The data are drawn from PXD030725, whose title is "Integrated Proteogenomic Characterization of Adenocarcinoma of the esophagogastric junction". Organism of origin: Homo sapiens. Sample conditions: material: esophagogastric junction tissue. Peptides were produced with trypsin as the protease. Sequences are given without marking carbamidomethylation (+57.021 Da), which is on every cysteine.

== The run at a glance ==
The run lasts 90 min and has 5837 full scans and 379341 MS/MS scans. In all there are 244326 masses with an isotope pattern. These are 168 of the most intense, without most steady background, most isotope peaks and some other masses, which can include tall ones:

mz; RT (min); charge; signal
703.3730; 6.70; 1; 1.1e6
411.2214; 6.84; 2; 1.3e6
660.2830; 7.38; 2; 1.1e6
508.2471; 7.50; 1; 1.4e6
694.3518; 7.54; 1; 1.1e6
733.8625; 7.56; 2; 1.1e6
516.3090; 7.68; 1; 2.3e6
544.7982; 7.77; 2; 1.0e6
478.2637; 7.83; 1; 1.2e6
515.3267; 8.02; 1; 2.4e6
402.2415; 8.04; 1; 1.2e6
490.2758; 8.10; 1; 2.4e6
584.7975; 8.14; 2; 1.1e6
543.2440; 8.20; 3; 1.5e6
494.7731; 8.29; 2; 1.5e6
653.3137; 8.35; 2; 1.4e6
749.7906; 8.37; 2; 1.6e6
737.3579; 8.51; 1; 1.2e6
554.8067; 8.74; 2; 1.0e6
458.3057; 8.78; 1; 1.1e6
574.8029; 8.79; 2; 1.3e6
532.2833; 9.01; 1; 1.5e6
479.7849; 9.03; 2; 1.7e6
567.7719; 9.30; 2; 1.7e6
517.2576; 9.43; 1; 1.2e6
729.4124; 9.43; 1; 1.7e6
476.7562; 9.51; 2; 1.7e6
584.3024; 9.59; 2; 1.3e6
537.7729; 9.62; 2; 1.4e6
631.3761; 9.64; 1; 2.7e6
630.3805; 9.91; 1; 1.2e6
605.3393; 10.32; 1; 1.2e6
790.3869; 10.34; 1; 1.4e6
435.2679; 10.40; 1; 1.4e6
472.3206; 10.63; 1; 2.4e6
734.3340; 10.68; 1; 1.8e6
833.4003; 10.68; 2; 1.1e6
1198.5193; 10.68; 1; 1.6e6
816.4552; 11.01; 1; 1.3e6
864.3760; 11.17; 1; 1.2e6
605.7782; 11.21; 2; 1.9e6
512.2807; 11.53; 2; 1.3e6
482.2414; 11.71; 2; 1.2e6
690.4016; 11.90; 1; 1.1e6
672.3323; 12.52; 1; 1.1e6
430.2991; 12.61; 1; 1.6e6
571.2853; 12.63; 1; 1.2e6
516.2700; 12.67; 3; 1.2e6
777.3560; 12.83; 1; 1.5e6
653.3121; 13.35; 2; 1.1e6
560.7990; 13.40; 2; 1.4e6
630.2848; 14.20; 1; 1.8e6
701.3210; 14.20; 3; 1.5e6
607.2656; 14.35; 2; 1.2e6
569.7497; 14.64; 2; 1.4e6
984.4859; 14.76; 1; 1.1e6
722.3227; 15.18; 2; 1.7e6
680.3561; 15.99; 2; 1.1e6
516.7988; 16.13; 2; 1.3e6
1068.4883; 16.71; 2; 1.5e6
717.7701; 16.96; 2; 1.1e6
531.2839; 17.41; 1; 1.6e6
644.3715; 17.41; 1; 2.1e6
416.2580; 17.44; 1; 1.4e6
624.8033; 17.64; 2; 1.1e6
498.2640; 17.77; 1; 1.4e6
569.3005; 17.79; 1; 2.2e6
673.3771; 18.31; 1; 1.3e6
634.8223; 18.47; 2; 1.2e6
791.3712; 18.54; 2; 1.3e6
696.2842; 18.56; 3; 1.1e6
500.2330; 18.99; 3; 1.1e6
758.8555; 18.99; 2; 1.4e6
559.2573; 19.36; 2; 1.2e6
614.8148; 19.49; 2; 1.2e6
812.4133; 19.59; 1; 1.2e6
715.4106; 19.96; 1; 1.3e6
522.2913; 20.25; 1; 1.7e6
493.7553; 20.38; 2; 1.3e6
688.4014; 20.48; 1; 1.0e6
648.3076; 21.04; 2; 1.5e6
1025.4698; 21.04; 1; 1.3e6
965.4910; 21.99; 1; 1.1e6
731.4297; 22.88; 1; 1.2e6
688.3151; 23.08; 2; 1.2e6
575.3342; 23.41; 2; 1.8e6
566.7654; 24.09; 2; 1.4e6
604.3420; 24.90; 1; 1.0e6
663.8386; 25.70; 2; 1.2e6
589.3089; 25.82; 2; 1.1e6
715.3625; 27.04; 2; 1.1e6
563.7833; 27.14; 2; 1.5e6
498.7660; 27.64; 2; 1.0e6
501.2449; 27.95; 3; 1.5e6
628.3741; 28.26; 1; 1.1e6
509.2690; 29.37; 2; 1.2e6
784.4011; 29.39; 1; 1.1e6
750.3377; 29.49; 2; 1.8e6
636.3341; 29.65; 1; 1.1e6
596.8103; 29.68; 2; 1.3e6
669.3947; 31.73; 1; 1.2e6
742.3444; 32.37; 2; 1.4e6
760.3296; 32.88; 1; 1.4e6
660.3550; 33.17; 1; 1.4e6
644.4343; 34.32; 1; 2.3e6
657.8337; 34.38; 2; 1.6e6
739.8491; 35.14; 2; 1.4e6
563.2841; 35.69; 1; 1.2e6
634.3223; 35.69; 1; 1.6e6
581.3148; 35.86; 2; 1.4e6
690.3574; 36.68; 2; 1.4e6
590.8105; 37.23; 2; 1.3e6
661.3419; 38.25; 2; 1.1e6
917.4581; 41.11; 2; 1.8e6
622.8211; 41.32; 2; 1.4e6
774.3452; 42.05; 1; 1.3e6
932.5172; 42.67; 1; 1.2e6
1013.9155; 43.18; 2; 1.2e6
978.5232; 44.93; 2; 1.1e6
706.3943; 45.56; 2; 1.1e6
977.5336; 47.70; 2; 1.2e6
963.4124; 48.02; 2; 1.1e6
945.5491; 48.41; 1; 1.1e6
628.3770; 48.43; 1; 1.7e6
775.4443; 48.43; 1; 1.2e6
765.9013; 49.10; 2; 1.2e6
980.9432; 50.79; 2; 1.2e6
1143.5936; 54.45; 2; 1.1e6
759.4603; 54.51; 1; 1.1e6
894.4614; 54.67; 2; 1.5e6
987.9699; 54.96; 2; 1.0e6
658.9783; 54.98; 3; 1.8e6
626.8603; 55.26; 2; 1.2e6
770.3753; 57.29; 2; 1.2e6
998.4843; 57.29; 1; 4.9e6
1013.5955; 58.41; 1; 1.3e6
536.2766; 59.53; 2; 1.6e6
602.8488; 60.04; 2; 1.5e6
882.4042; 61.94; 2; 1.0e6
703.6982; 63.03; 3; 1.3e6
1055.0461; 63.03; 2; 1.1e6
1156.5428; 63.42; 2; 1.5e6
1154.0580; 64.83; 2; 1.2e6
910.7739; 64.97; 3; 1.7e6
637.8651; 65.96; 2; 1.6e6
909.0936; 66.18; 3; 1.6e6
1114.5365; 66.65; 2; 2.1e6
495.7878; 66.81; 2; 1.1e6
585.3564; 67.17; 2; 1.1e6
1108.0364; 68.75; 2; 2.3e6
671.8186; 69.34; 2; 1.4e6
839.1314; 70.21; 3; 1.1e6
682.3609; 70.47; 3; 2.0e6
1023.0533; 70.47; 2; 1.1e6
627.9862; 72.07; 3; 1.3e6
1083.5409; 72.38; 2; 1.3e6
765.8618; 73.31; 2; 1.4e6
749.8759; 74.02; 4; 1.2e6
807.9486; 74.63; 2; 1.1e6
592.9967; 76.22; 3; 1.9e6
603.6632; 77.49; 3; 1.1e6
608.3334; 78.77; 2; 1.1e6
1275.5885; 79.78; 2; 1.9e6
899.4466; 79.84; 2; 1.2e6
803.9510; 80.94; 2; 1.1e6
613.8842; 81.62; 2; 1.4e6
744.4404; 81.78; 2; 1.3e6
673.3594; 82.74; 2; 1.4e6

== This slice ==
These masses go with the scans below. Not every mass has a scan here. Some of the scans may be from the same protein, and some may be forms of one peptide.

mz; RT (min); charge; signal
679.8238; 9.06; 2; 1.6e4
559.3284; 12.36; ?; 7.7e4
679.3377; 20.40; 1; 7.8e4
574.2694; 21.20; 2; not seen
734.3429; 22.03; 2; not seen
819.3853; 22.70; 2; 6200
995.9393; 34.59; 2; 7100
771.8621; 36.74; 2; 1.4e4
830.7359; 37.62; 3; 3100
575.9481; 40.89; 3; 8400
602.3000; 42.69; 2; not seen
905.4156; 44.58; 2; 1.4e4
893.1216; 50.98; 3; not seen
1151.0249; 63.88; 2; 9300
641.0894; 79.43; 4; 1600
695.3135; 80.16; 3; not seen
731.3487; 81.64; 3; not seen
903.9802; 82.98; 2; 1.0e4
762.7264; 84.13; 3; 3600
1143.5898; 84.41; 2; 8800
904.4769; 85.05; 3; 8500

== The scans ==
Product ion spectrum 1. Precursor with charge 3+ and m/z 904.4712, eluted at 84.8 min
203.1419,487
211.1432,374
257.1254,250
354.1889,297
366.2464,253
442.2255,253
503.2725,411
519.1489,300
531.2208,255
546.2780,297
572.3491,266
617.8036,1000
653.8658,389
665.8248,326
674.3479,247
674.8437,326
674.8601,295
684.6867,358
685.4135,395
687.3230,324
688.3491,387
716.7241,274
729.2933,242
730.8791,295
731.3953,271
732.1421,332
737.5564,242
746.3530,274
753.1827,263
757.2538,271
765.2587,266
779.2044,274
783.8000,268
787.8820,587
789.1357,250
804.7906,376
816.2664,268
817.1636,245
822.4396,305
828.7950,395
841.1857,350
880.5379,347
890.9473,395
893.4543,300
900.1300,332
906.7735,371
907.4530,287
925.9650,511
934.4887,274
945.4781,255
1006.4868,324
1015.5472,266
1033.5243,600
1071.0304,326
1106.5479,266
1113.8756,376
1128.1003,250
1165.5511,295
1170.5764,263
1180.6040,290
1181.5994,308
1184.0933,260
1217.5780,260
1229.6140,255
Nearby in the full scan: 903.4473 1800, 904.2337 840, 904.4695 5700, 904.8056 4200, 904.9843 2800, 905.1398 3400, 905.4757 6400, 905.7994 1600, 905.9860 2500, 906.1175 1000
Candidate: NNPVHTLTEVELLAFTSCLLSQPK (90%)
Marked peaks: y4-NH3 442.2255, y5 572.3491, b11++ 617.8036, b12-NH3++ 665.8248, b12++ 674.3479, b12++ M+1 674.8437, y6 685.4135, b13++ 730.8791, b9 1006.4868, y9 1033.5243, b21++ 1170.5764, y10 1180.6040, y10 M+1 1181.5994, b11-NH3 1217.5780

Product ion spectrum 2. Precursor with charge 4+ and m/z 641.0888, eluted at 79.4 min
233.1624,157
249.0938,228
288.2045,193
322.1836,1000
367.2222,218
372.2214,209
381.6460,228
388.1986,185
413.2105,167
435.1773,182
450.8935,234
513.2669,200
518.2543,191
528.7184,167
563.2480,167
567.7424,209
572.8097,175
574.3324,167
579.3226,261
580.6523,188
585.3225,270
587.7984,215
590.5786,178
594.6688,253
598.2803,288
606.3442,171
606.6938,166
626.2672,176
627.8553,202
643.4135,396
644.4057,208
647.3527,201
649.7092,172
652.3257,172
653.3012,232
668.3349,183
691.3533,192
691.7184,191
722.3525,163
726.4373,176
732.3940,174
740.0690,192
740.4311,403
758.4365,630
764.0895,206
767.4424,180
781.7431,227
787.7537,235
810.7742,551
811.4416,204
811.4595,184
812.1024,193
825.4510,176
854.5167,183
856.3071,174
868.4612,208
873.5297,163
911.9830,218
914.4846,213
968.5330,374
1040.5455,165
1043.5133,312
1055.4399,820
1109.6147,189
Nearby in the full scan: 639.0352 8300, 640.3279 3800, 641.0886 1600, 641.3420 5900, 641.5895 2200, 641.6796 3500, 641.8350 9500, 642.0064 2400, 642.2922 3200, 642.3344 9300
Candidate: MAAAGSHLLFVLHGLEHLNLDFR (25%); else other (75%)
Marked peaks: y2 322.1836, y11+++ 450.8935, y8-H2O++ 513.2669, y20++++ 572.8097, b12++ 606.3442, b7 626.2672, y17+++ 691.7184, y12++ 732.3940, y22+++ 810.7742, y7 914.4846, y16++ 968.5330, y8 1043.5133

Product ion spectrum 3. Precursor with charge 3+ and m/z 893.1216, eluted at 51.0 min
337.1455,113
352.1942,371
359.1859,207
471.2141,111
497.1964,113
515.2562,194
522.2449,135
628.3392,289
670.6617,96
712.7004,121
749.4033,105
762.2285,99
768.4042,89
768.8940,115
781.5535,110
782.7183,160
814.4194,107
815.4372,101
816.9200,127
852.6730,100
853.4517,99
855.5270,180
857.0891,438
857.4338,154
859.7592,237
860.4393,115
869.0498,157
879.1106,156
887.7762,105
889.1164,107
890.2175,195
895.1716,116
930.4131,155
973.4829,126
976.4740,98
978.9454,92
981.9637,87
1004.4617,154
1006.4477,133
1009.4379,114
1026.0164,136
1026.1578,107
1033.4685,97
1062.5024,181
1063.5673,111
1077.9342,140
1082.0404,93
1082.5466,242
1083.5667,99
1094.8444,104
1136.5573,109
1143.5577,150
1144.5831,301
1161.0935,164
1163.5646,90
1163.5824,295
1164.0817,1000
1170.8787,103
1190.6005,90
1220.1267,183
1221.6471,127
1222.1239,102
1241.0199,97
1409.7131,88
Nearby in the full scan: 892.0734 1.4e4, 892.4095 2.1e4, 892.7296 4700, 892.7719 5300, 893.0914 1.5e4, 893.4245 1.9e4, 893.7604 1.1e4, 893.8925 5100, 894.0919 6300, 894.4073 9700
Candidate: THIYIQTDITGYKPAPGDLAYPDK (90%)
Marked peaks: b3 352.1942, y3 359.1859, b4 515.2562, b5 628.3392, y20++ 1082.0404, y11 1143.5577, y21++ 1163.5824

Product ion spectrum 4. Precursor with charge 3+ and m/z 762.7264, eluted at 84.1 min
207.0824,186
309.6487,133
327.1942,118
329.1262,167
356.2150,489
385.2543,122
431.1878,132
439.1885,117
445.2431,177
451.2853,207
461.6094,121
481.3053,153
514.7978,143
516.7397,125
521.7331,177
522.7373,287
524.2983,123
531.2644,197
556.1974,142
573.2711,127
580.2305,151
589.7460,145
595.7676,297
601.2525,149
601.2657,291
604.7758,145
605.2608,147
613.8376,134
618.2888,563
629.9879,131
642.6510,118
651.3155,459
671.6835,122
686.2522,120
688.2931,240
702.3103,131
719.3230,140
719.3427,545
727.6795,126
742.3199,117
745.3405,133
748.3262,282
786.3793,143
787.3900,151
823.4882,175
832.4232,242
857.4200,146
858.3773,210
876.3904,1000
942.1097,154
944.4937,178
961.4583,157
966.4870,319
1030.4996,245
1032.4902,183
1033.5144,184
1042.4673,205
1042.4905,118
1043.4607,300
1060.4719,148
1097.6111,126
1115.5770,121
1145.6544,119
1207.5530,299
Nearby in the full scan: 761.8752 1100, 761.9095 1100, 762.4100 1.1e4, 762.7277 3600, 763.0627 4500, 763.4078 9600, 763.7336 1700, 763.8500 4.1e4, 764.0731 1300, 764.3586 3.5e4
Candidate: ELLLGPSIACTVAELTSQNNR (90%)
Marked peaks: y5++ 309.6487, b3 356.2150, int(TSQN) 431.1878, b4-H2O 451.2853, y4 531.2644, y5-NH3 601.2657, y5 618.2888, y6-NH3 702.3103, y6 719.3427, b8 823.4882, y7 832.4232, y8 961.4583, y9 1032.4902

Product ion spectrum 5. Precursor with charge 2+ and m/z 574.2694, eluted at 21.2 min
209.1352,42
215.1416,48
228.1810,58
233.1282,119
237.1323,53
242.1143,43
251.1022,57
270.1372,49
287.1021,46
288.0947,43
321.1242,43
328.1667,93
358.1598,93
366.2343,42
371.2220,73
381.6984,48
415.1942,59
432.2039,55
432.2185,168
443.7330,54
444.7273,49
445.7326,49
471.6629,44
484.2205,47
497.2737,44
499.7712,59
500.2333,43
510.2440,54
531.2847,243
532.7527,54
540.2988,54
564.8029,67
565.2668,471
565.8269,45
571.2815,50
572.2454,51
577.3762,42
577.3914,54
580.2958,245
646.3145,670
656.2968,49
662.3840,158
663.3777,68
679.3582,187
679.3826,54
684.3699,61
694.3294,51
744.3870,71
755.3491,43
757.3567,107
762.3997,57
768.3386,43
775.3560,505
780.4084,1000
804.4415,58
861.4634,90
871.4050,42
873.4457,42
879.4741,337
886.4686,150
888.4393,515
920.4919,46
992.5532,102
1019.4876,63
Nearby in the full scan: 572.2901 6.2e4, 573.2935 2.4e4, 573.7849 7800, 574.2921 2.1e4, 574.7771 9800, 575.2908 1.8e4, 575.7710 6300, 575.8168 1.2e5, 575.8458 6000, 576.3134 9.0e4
Candidate: QMLEDVQER (99%)
Marked peaks: int(LED) 358.1598, y3-NH3 415.1942, y3 432.2185, y7++ 444.7273, b4-H2O 484.2205, y8++ 510.2440, y4 531.2847, prec-H2O++ 565.2668, y5 646.3145, y6 775.3560, y7 888.4393, y8 1019.4876

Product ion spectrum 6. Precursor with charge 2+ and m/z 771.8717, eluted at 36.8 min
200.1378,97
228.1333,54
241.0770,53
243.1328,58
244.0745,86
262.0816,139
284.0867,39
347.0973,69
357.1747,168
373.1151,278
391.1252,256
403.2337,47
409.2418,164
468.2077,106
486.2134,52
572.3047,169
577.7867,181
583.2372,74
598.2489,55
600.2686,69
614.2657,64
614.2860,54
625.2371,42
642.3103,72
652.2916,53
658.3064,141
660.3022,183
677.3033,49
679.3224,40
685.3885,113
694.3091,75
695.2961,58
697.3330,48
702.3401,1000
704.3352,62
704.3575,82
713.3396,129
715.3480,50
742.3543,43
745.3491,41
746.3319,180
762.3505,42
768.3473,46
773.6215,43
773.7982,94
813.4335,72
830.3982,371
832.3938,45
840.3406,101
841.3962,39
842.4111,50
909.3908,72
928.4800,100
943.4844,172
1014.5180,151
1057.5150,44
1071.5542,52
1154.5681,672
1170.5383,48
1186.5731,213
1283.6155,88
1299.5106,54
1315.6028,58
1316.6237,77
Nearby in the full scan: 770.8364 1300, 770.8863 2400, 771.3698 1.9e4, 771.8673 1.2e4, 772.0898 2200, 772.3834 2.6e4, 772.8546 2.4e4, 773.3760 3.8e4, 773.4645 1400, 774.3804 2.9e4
Candidate: NLEN(+0.98)GALQPSDLDR (99%)
Marked peaks: a2 200.1378, b2 228.1333, b3 357.1747, y3 403.2337, b6-NH3 583.2372, b6 600.2686, y12++ 658.3064, y6 702.3401, b7 713.3396, y7 830.3982, b8 841.3962, y8 943.4844, y9 1014.5180, y10 1071.5542, y11 1186.5731, y12 1315.6028

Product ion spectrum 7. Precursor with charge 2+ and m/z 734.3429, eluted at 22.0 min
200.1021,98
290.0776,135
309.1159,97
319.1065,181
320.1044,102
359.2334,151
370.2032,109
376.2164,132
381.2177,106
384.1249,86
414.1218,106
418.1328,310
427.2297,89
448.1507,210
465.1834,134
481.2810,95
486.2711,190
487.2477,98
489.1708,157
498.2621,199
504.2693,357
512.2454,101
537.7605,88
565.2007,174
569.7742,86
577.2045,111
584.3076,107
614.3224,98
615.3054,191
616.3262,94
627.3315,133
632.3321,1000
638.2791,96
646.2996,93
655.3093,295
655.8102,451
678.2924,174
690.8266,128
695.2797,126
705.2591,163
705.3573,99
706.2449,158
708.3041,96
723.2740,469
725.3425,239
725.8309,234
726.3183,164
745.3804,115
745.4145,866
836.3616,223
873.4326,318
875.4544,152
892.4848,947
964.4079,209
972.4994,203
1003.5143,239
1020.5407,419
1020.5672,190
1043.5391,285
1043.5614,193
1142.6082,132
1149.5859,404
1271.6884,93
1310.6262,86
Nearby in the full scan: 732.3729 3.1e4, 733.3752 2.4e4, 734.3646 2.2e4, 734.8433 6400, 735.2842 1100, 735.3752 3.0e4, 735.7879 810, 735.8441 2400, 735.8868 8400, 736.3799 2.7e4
Candidate: SACEQFIQQQTK (99%)
Marked peaks: int(CE) 290.0776, b3 319.1065, int(IQQ) 370.2032, y3 376.2164, b4 448.1507, y4-H2O 486.2711, y4-NH3 487.2477, int(ACEQ) 489.1708, int(IQQQ) 498.2621, y4 504.2693, int(CEQF) 565.2007, y5-H2O 614.3224, y5-NH3 615.3054, y5 632.3321, y10-H2O++ 646.2996, y10++ 655.3093, y10++ M+1 655.8102, y11++ 690.8266, a6 695.2797, b6-H2O 705.2591, b6-NH3 706.2449, b6 723.2740, prec-H2O++ 725.3425, prec-NH3++ 725.8309, y6 745.4145, b7 836.3616, y7-NH3 875.4544, y7 892.4848, b8 964.4079, y8-NH3 1003.5143, y8 1020.5407, y9 1149.5859

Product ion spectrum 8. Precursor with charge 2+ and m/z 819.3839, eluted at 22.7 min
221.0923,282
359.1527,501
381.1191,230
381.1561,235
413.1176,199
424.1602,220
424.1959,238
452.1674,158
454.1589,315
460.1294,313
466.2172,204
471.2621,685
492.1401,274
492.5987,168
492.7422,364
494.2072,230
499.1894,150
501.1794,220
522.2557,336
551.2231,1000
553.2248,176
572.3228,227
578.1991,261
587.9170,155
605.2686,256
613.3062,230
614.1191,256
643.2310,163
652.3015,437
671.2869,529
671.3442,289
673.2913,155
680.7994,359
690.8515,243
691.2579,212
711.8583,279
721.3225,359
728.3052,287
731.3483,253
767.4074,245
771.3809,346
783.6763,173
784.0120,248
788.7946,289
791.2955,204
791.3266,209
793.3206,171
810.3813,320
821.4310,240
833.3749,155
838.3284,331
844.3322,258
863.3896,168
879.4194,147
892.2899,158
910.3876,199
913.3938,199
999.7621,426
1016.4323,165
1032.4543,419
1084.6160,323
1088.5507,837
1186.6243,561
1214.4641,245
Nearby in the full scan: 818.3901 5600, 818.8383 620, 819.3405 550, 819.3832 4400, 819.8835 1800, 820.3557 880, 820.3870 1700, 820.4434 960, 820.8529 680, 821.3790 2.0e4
Candidate: CGYAVGGSGVSATPAQR (30%); else other (70%)
Marked peaks: b3 381.1191, b4 452.1674, y4 471.2621, b5 551.2231, y5 572.3228, b9-H2O 791.3266, prec-H2O++ 810.3813, y13 1186.6243

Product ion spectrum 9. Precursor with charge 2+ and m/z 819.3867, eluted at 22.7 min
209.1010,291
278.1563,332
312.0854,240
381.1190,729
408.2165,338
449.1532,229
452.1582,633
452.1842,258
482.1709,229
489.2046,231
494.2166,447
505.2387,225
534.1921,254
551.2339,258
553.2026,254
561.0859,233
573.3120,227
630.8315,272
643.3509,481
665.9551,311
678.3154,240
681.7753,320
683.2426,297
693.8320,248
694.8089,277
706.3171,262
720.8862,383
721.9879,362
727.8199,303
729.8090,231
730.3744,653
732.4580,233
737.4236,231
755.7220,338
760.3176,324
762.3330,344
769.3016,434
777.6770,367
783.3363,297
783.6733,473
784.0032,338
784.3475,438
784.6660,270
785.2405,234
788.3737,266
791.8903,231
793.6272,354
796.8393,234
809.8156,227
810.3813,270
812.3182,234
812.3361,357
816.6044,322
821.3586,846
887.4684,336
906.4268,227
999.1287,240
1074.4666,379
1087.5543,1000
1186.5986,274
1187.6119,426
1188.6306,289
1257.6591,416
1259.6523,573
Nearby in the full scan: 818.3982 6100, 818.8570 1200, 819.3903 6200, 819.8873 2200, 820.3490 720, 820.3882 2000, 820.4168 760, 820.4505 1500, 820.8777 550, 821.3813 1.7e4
Candidate: CGYAVGGSGVSATPAQR (80%); else other (20%)
Marked peaks: b3 381.1190, b4 452.1582, b5 551.2339, y6 643.3509, y7 730.3744, prec-H2O++ 810.3813, y12 1087.5543, y13 1186.5986, y14 1257.6591

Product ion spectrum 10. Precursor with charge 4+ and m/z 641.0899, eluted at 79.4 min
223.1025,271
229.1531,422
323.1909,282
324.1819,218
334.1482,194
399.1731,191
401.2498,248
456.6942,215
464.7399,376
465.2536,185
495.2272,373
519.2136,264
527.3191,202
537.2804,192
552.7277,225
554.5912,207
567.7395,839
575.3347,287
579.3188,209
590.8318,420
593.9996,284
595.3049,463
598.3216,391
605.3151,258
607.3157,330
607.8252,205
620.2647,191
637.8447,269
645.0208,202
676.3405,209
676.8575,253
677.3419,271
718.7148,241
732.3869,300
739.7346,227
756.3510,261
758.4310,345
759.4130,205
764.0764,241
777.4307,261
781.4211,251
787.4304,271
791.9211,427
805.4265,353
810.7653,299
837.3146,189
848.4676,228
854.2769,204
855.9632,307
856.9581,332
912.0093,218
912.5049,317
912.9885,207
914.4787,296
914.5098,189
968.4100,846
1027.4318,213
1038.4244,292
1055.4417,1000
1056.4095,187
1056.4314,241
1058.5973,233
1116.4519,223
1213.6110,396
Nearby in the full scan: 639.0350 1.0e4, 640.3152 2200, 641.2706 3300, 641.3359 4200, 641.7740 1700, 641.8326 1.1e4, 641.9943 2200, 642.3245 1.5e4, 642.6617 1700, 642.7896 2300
Candidate: MAAAGSHLLFVLHGLEHLNLDFR (45%); else other (55%)
Marked peaks: y10-H2O++ 598.3216, y10++ 607.3157, y12++ 732.3869, y19+++ 739.7346, y6-H2O 759.4130, y6 777.4307, y22+++ 810.7653, y15++ 912.0093, y15++ M+1 912.5049, y7 914.4787, y10 1213.6110

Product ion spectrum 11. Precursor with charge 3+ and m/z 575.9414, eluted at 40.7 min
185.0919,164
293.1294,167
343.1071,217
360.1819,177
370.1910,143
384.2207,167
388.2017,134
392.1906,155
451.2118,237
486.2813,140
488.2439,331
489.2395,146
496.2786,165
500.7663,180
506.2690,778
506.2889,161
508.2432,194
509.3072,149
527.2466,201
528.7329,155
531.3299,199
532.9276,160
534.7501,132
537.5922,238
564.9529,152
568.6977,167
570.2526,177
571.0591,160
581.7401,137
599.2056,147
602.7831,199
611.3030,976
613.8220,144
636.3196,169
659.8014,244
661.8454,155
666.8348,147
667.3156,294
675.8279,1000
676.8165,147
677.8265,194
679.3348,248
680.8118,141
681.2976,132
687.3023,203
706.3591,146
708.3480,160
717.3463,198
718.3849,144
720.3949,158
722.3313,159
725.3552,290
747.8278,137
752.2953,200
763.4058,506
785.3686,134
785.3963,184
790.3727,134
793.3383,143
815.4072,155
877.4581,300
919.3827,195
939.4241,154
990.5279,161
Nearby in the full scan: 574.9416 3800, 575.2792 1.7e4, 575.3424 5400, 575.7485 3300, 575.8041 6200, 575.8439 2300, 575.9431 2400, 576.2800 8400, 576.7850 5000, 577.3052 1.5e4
Candidate: EFVEACLNKEPSFR (99%)
Marked peaks: y3-NH3 392.1906, y4-NH3 489.2395, y4 506.2690, y13+++ 532.9276, y10-NH3++ 602.7831, y10++ 611.3030, y11-NH3++ 667.3156, y11++ 675.8279, y12++ 725.3552, y6 763.4058, y13-NH3++ 790.3727, y7 877.4581, y8 990.5279

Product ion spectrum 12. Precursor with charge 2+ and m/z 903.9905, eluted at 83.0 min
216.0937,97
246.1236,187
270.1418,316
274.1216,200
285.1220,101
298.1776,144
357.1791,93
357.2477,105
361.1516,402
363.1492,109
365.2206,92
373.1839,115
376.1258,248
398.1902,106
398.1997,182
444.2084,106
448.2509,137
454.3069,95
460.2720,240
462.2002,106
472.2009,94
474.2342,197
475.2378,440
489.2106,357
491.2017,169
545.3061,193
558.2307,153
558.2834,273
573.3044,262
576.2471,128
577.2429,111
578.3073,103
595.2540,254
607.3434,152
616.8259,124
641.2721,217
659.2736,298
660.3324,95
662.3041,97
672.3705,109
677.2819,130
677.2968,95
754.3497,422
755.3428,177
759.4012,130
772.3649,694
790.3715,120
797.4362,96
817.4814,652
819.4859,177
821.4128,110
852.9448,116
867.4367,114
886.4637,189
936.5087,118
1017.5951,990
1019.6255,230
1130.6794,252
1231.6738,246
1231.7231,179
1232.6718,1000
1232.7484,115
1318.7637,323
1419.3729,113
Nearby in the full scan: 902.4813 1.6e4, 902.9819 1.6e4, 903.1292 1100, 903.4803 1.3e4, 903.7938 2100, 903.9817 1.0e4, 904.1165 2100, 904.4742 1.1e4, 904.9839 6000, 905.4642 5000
Candidate: SQCLSTIISPLFAELK (99%)
Marked peaks: b2 216.0937, int(ISP) 298.1776, int(CLS) 361.1516, b3 376.1258, y4 460.2720, int(CLST) 462.2002, b4 489.2106, b5-H2O 558.2307, b5 576.2471, y5 607.3434, b6-H2O 659.2736, b6 677.2968, b7-H2O 772.3649, b7 790.3715, y7 817.4814, y9 1017.5951, y10 1130.6794, y11 1231.7231, y12 1318.7637

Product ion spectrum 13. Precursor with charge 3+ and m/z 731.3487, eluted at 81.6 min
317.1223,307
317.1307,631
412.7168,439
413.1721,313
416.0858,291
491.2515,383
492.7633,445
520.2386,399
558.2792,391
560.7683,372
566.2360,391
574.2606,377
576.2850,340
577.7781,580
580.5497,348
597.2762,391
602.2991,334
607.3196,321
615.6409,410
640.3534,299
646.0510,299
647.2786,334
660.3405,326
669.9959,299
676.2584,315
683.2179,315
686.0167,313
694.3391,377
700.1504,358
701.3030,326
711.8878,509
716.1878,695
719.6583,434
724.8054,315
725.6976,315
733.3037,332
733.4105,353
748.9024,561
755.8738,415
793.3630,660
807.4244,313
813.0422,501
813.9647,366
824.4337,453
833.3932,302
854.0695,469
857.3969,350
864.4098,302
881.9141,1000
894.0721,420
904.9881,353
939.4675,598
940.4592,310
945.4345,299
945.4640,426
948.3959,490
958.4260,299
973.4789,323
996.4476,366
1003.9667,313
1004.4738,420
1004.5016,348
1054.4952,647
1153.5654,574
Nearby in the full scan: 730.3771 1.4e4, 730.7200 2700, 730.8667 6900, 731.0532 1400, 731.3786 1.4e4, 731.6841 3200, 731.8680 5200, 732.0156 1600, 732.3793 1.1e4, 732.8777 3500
Candidate: NAMLDFVFTVDDPVAWHSK (90%)
Marked peaks: b3 317.1307, y7++ 412.7168, y7-NH3 807.4244, y7 824.4337, y15++ 881.9141, y8 939.4675, y9 1054.4952, y10 1153.5654

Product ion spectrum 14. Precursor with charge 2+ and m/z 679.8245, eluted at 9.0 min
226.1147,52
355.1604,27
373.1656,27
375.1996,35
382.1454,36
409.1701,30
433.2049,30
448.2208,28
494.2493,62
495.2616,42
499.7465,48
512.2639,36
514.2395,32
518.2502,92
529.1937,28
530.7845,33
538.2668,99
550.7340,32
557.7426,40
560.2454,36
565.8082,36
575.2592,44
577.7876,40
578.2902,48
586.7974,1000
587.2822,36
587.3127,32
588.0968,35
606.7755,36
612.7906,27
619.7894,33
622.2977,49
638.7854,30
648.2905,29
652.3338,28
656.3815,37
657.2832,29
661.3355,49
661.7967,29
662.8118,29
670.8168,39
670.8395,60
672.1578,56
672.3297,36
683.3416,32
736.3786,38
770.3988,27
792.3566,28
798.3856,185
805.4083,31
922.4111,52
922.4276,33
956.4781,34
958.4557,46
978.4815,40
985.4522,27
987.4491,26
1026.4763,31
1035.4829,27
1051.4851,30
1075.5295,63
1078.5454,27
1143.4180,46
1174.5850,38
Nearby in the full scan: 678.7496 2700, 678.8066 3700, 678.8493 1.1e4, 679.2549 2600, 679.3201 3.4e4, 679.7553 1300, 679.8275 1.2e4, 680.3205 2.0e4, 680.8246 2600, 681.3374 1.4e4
Candidate: GEPPHSELHPMK (99%)
Marked peaks: y3 375.1996, y4-H2O 494.2493, y4 512.2639, y9++ 538.2668, y10-H2O++ 577.7876, y10-NH3++ 578.2902, y10++ 586.7974, b11++ 606.7755, prec-H2O++ 670.8168, y6-H2O 736.3786, y8 978.4815, y9 1075.5295

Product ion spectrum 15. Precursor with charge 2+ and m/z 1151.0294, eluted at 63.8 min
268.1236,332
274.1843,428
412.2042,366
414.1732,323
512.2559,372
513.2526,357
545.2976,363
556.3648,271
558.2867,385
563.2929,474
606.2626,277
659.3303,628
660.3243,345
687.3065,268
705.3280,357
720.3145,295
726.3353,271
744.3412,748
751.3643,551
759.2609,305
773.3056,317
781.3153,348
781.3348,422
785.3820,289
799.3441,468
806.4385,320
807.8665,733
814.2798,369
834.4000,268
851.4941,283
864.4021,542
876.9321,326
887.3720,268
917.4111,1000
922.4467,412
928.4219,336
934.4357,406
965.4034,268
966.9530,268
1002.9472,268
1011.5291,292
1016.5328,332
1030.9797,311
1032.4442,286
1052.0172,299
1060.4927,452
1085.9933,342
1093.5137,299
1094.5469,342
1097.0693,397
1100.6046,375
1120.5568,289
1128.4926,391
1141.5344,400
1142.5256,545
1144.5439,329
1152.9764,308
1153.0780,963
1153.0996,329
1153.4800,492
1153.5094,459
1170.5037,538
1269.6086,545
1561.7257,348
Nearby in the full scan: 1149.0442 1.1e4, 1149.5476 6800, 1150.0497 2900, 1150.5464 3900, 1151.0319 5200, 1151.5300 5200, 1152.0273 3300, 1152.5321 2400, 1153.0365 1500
Candidate: DVEETLFQVAHDPDCGDVVR (90%)
Marked peaks: y2 274.1843, y5 545.2976, b6 687.3065, y6 705.3280, y14-NH3++ 799.3441, y14++ 807.8665, b7 834.4000, y15++ 864.4021, y8 917.4111, y9 1032.4442, y19++ 1093.5137, prec-NH3++ 1142.5256, b11 1269.6086

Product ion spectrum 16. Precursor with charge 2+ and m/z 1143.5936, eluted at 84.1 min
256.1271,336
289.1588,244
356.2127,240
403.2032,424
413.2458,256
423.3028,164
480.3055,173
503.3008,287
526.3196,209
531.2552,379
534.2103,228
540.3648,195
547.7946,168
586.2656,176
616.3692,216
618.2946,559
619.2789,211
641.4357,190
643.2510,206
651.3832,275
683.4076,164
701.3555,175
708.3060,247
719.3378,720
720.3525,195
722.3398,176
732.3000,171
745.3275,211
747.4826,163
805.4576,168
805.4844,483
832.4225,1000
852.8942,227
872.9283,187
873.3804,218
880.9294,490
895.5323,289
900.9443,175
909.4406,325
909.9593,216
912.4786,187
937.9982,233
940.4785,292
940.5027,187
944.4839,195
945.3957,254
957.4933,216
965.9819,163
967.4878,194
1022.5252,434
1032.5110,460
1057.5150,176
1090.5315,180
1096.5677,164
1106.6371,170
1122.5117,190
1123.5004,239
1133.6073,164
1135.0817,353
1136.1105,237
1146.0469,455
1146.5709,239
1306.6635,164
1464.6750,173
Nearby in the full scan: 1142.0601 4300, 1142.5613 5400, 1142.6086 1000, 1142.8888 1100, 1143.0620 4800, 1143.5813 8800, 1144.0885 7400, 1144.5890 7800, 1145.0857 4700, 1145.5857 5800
Same neutral mass as scan 4, in a different charge state and at about the same time. Recurring here: scan 4's b3, y4, y5, y6, y7 and y9.
Candidate: ELLLGPSIACTVAELTSQNNR (99%)
Marked peaks: y2 289.1588, b3 356.2127, y3 403.2032, b5 526.3196, y4 531.2552, y5 618.2946, y6 719.3378, b8-H2O 805.4844, y7 832.4225, y16++ 880.9294, y17++ 909.4406, y18++ 965.9819, y19++ 1022.5252, y9 1032.5110, prec-NH3++ 1135.0817

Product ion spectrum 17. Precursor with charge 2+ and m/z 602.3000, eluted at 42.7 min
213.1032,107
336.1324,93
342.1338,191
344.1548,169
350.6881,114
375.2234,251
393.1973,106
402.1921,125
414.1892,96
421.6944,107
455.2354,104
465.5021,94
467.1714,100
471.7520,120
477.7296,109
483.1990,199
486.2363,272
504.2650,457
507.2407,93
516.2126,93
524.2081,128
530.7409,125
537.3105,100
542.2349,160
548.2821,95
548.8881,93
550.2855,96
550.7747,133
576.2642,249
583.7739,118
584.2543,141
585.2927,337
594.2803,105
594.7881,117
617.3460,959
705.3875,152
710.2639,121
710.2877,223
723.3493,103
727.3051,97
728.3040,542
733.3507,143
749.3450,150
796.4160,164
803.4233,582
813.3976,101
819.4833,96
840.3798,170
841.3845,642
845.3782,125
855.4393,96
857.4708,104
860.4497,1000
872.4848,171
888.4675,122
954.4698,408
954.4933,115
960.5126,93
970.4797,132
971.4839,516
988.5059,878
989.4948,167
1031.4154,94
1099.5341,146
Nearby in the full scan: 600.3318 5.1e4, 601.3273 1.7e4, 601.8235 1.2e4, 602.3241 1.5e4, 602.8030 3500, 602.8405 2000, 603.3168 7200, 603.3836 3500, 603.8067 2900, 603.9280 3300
Candidate: SQQGWLEIDK (99%)
Marked peaks: b3 344.1548, y3 375.2234, y8-NH3++ 486.2363, y4 504.2650, y5 617.3460, y6 803.4233, y7 860.4497, y8-NH3 971.4839, y8 988.5059, y9-NH3 1099.5341

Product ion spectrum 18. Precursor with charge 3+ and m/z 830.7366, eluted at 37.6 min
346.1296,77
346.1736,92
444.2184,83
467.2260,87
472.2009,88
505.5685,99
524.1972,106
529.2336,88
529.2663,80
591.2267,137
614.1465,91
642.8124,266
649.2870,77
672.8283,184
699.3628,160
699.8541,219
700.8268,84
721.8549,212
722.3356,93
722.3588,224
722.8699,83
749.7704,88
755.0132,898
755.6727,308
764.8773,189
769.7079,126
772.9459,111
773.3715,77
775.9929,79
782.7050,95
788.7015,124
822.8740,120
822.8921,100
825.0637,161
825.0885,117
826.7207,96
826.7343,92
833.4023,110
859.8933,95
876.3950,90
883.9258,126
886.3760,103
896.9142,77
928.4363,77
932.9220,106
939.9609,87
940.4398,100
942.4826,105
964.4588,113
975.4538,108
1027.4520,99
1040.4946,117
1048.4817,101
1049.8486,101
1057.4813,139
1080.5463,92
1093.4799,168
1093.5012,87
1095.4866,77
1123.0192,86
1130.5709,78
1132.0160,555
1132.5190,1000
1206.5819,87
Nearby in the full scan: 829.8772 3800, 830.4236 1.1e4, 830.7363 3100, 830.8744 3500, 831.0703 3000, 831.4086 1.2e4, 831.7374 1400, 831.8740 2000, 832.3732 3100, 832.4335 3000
Candidate: KVPSEASFSDVHLEEGESNSLTK (90%)
Marked peaks: int(PSEAS) 472.2009, b12++ 642.8124, b7 699.3628, y13++ 721.8549, y13++ M+1 722.3588, y21+++ 755.0132, y15++ 822.8921, prec-NH3+++ 825.0637, y9 964.4588, y18++ 975.4538, b10 1048.4817, y10 1093.5012, y21-H2O++ 1123.0192, y21++ 1132.0160, y21++ M+1 1132.5190, y11 1206.5819

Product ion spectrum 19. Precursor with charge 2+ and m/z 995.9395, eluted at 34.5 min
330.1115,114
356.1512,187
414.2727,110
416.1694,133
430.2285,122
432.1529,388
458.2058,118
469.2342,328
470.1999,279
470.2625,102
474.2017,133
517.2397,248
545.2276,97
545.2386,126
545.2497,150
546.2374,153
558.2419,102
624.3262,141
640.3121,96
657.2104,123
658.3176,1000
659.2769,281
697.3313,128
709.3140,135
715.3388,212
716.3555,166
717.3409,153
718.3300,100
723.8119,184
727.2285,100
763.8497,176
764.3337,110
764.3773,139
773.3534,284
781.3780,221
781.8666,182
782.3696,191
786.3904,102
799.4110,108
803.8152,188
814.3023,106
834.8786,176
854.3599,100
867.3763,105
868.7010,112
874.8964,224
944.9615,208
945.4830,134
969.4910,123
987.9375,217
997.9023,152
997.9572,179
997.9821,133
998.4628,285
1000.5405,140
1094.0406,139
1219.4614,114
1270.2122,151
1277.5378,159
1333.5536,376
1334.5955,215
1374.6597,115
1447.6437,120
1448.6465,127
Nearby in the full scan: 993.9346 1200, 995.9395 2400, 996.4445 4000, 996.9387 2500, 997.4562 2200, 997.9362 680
Candidate: GADGMILGGPQSDSDTDAQR (60%); else other (40%)
Marked peaks: b5 432.1529, a6 517.2397, b6 545.2386, b7-H2O 640.3121, b7 658.3176, b8-H2O 697.3313, b8 715.3388, y13 1333.5536

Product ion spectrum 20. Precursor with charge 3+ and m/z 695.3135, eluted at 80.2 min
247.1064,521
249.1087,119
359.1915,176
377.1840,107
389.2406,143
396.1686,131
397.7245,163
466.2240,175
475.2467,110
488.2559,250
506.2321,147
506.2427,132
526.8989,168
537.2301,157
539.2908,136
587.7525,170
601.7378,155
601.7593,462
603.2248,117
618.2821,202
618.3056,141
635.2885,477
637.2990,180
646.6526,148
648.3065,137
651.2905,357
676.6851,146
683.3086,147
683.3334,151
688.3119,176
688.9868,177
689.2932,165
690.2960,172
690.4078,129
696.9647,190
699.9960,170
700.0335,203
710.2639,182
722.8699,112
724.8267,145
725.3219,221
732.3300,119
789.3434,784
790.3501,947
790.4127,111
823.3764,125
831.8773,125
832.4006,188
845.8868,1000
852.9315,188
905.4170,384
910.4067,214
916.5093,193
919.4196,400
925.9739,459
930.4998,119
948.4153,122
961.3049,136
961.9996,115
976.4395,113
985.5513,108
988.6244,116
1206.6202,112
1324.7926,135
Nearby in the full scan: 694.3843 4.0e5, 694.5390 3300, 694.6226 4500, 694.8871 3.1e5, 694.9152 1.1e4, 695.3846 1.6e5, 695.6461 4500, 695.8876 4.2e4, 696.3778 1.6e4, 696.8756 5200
Candidate: RHPDEPPEDEVFELFPM (99%)
Marked peaks: y2 247.1064, b4 506.2427, b9++ 537.2301, b10++ 601.7593, y5-H2O 618.3056, b5 635.2885, b11++ 651.2905, b12++ 724.8267, b12++ M+1 725.3219, b6 732.3300, b13++ 789.3434, b14++ 845.8868, b15-H2O++ 910.4067, b15++ 919.4196

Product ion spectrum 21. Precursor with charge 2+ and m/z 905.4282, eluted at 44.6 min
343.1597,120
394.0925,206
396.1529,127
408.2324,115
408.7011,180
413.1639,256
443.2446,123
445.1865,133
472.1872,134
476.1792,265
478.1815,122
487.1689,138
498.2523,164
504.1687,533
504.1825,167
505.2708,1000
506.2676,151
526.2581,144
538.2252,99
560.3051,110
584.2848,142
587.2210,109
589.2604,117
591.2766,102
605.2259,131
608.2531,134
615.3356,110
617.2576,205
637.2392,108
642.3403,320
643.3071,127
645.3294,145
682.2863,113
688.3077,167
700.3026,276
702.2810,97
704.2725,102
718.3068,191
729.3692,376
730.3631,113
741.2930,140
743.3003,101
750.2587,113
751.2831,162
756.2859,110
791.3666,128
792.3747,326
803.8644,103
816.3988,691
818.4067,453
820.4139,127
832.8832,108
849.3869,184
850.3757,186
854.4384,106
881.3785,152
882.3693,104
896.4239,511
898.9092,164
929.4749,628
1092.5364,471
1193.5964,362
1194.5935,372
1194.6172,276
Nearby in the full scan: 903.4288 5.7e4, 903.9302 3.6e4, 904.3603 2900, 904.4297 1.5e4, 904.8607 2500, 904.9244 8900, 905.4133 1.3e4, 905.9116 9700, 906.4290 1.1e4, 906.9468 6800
Candidate: LDDCITYISSHPNFK (99%)
Marked peaks: y7++ 408.7011, a4 476.1792, b4 504.1825, y4 505.2708, a5 589.2604, b5 617.2576, y5 642.3403, y11-NH3++ 645.3294, b6-H2O 700.3026, b6 718.3068, y6 729.3692, y13++ 791.3666, y7 816.3988, b7 881.3785, prec-H2O++ 896.4239, y8 929.4749, y9 1092.5364, y10 1193.5964, y10 M+1 1194.5935

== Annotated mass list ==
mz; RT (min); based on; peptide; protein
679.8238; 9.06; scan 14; GEPPHSELHPMK; STK24
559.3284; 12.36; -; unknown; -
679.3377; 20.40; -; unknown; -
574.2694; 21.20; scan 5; QMLEDVQER; COG3
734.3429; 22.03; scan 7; SACEQFIQQQTK; COG3
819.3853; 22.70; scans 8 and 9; CGYAVGGSGVSATPAQR (uncertain); NLRX1, if the peptide is right
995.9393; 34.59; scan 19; GADGMILGGPQSDSDTDAQR (uncertain); AFG2A, if the peptide is right
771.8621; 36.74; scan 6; NLEN(+0.98)GALQPSDLDR; STK24
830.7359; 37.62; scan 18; KVPSEASFSDVHLEEGESNSLTK; COG3
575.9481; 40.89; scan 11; EFVEACLNKEPSFR; STK24
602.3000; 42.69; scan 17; SQQGWLEIDK; TAMM41
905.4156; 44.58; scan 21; LDDCITYISSHPNFK; COG3
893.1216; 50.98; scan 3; THIYIQTDITGYKPAPGDLAYPDK; COG3
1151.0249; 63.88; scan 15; DVEETLFQVAHDPDCGDVVR; TAMM41
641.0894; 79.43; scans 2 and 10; MAAAGSHLLFVLHGLEHLNLDFR (only a guess); NLRX1, if the peptide is right
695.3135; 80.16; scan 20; RHPDEPPEDEVFELFPM; NLRX1
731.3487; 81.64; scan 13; NAMLDFVFTVDDPVAWHSK; TAMM41
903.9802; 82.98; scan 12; SQCLSTIISPLFAELK; STK24
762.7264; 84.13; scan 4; ELLLGPSIACTVAELTSQNNR; COG3
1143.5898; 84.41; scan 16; ELLLGPSIACTVAELTSQNNR; COG3
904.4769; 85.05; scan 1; NNPVHTLTEVELLAFTSCLLSQPK; TTC27

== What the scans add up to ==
- Scans 3, 4, 5, 7, 16, 18 and 21: 6 peptides of Conserved oligomeric Golgi complex subunit 3 (COG3, Q96JB2). These scans cover residues 229-243, 340-360, 455-463, 468-491, 508-530 and 695-706 of its 828 residues.
- Scans 6, 11, 12 and 14: 4 peptides of Serine/threonine-protein kinase 24 (STK24, Q9Y6E0). These scans cover residues 227-238, 261-274, 348-361 and 373-388 of its 443 residues.
- Scans 13, 15 and 17: 3 peptides of Phosphatidate cytidylyltransferase, mitochondrial (TAMM41, Q96BW9). These scans cover residues 46-64, 230-239 and 271-290 of its 452 residues.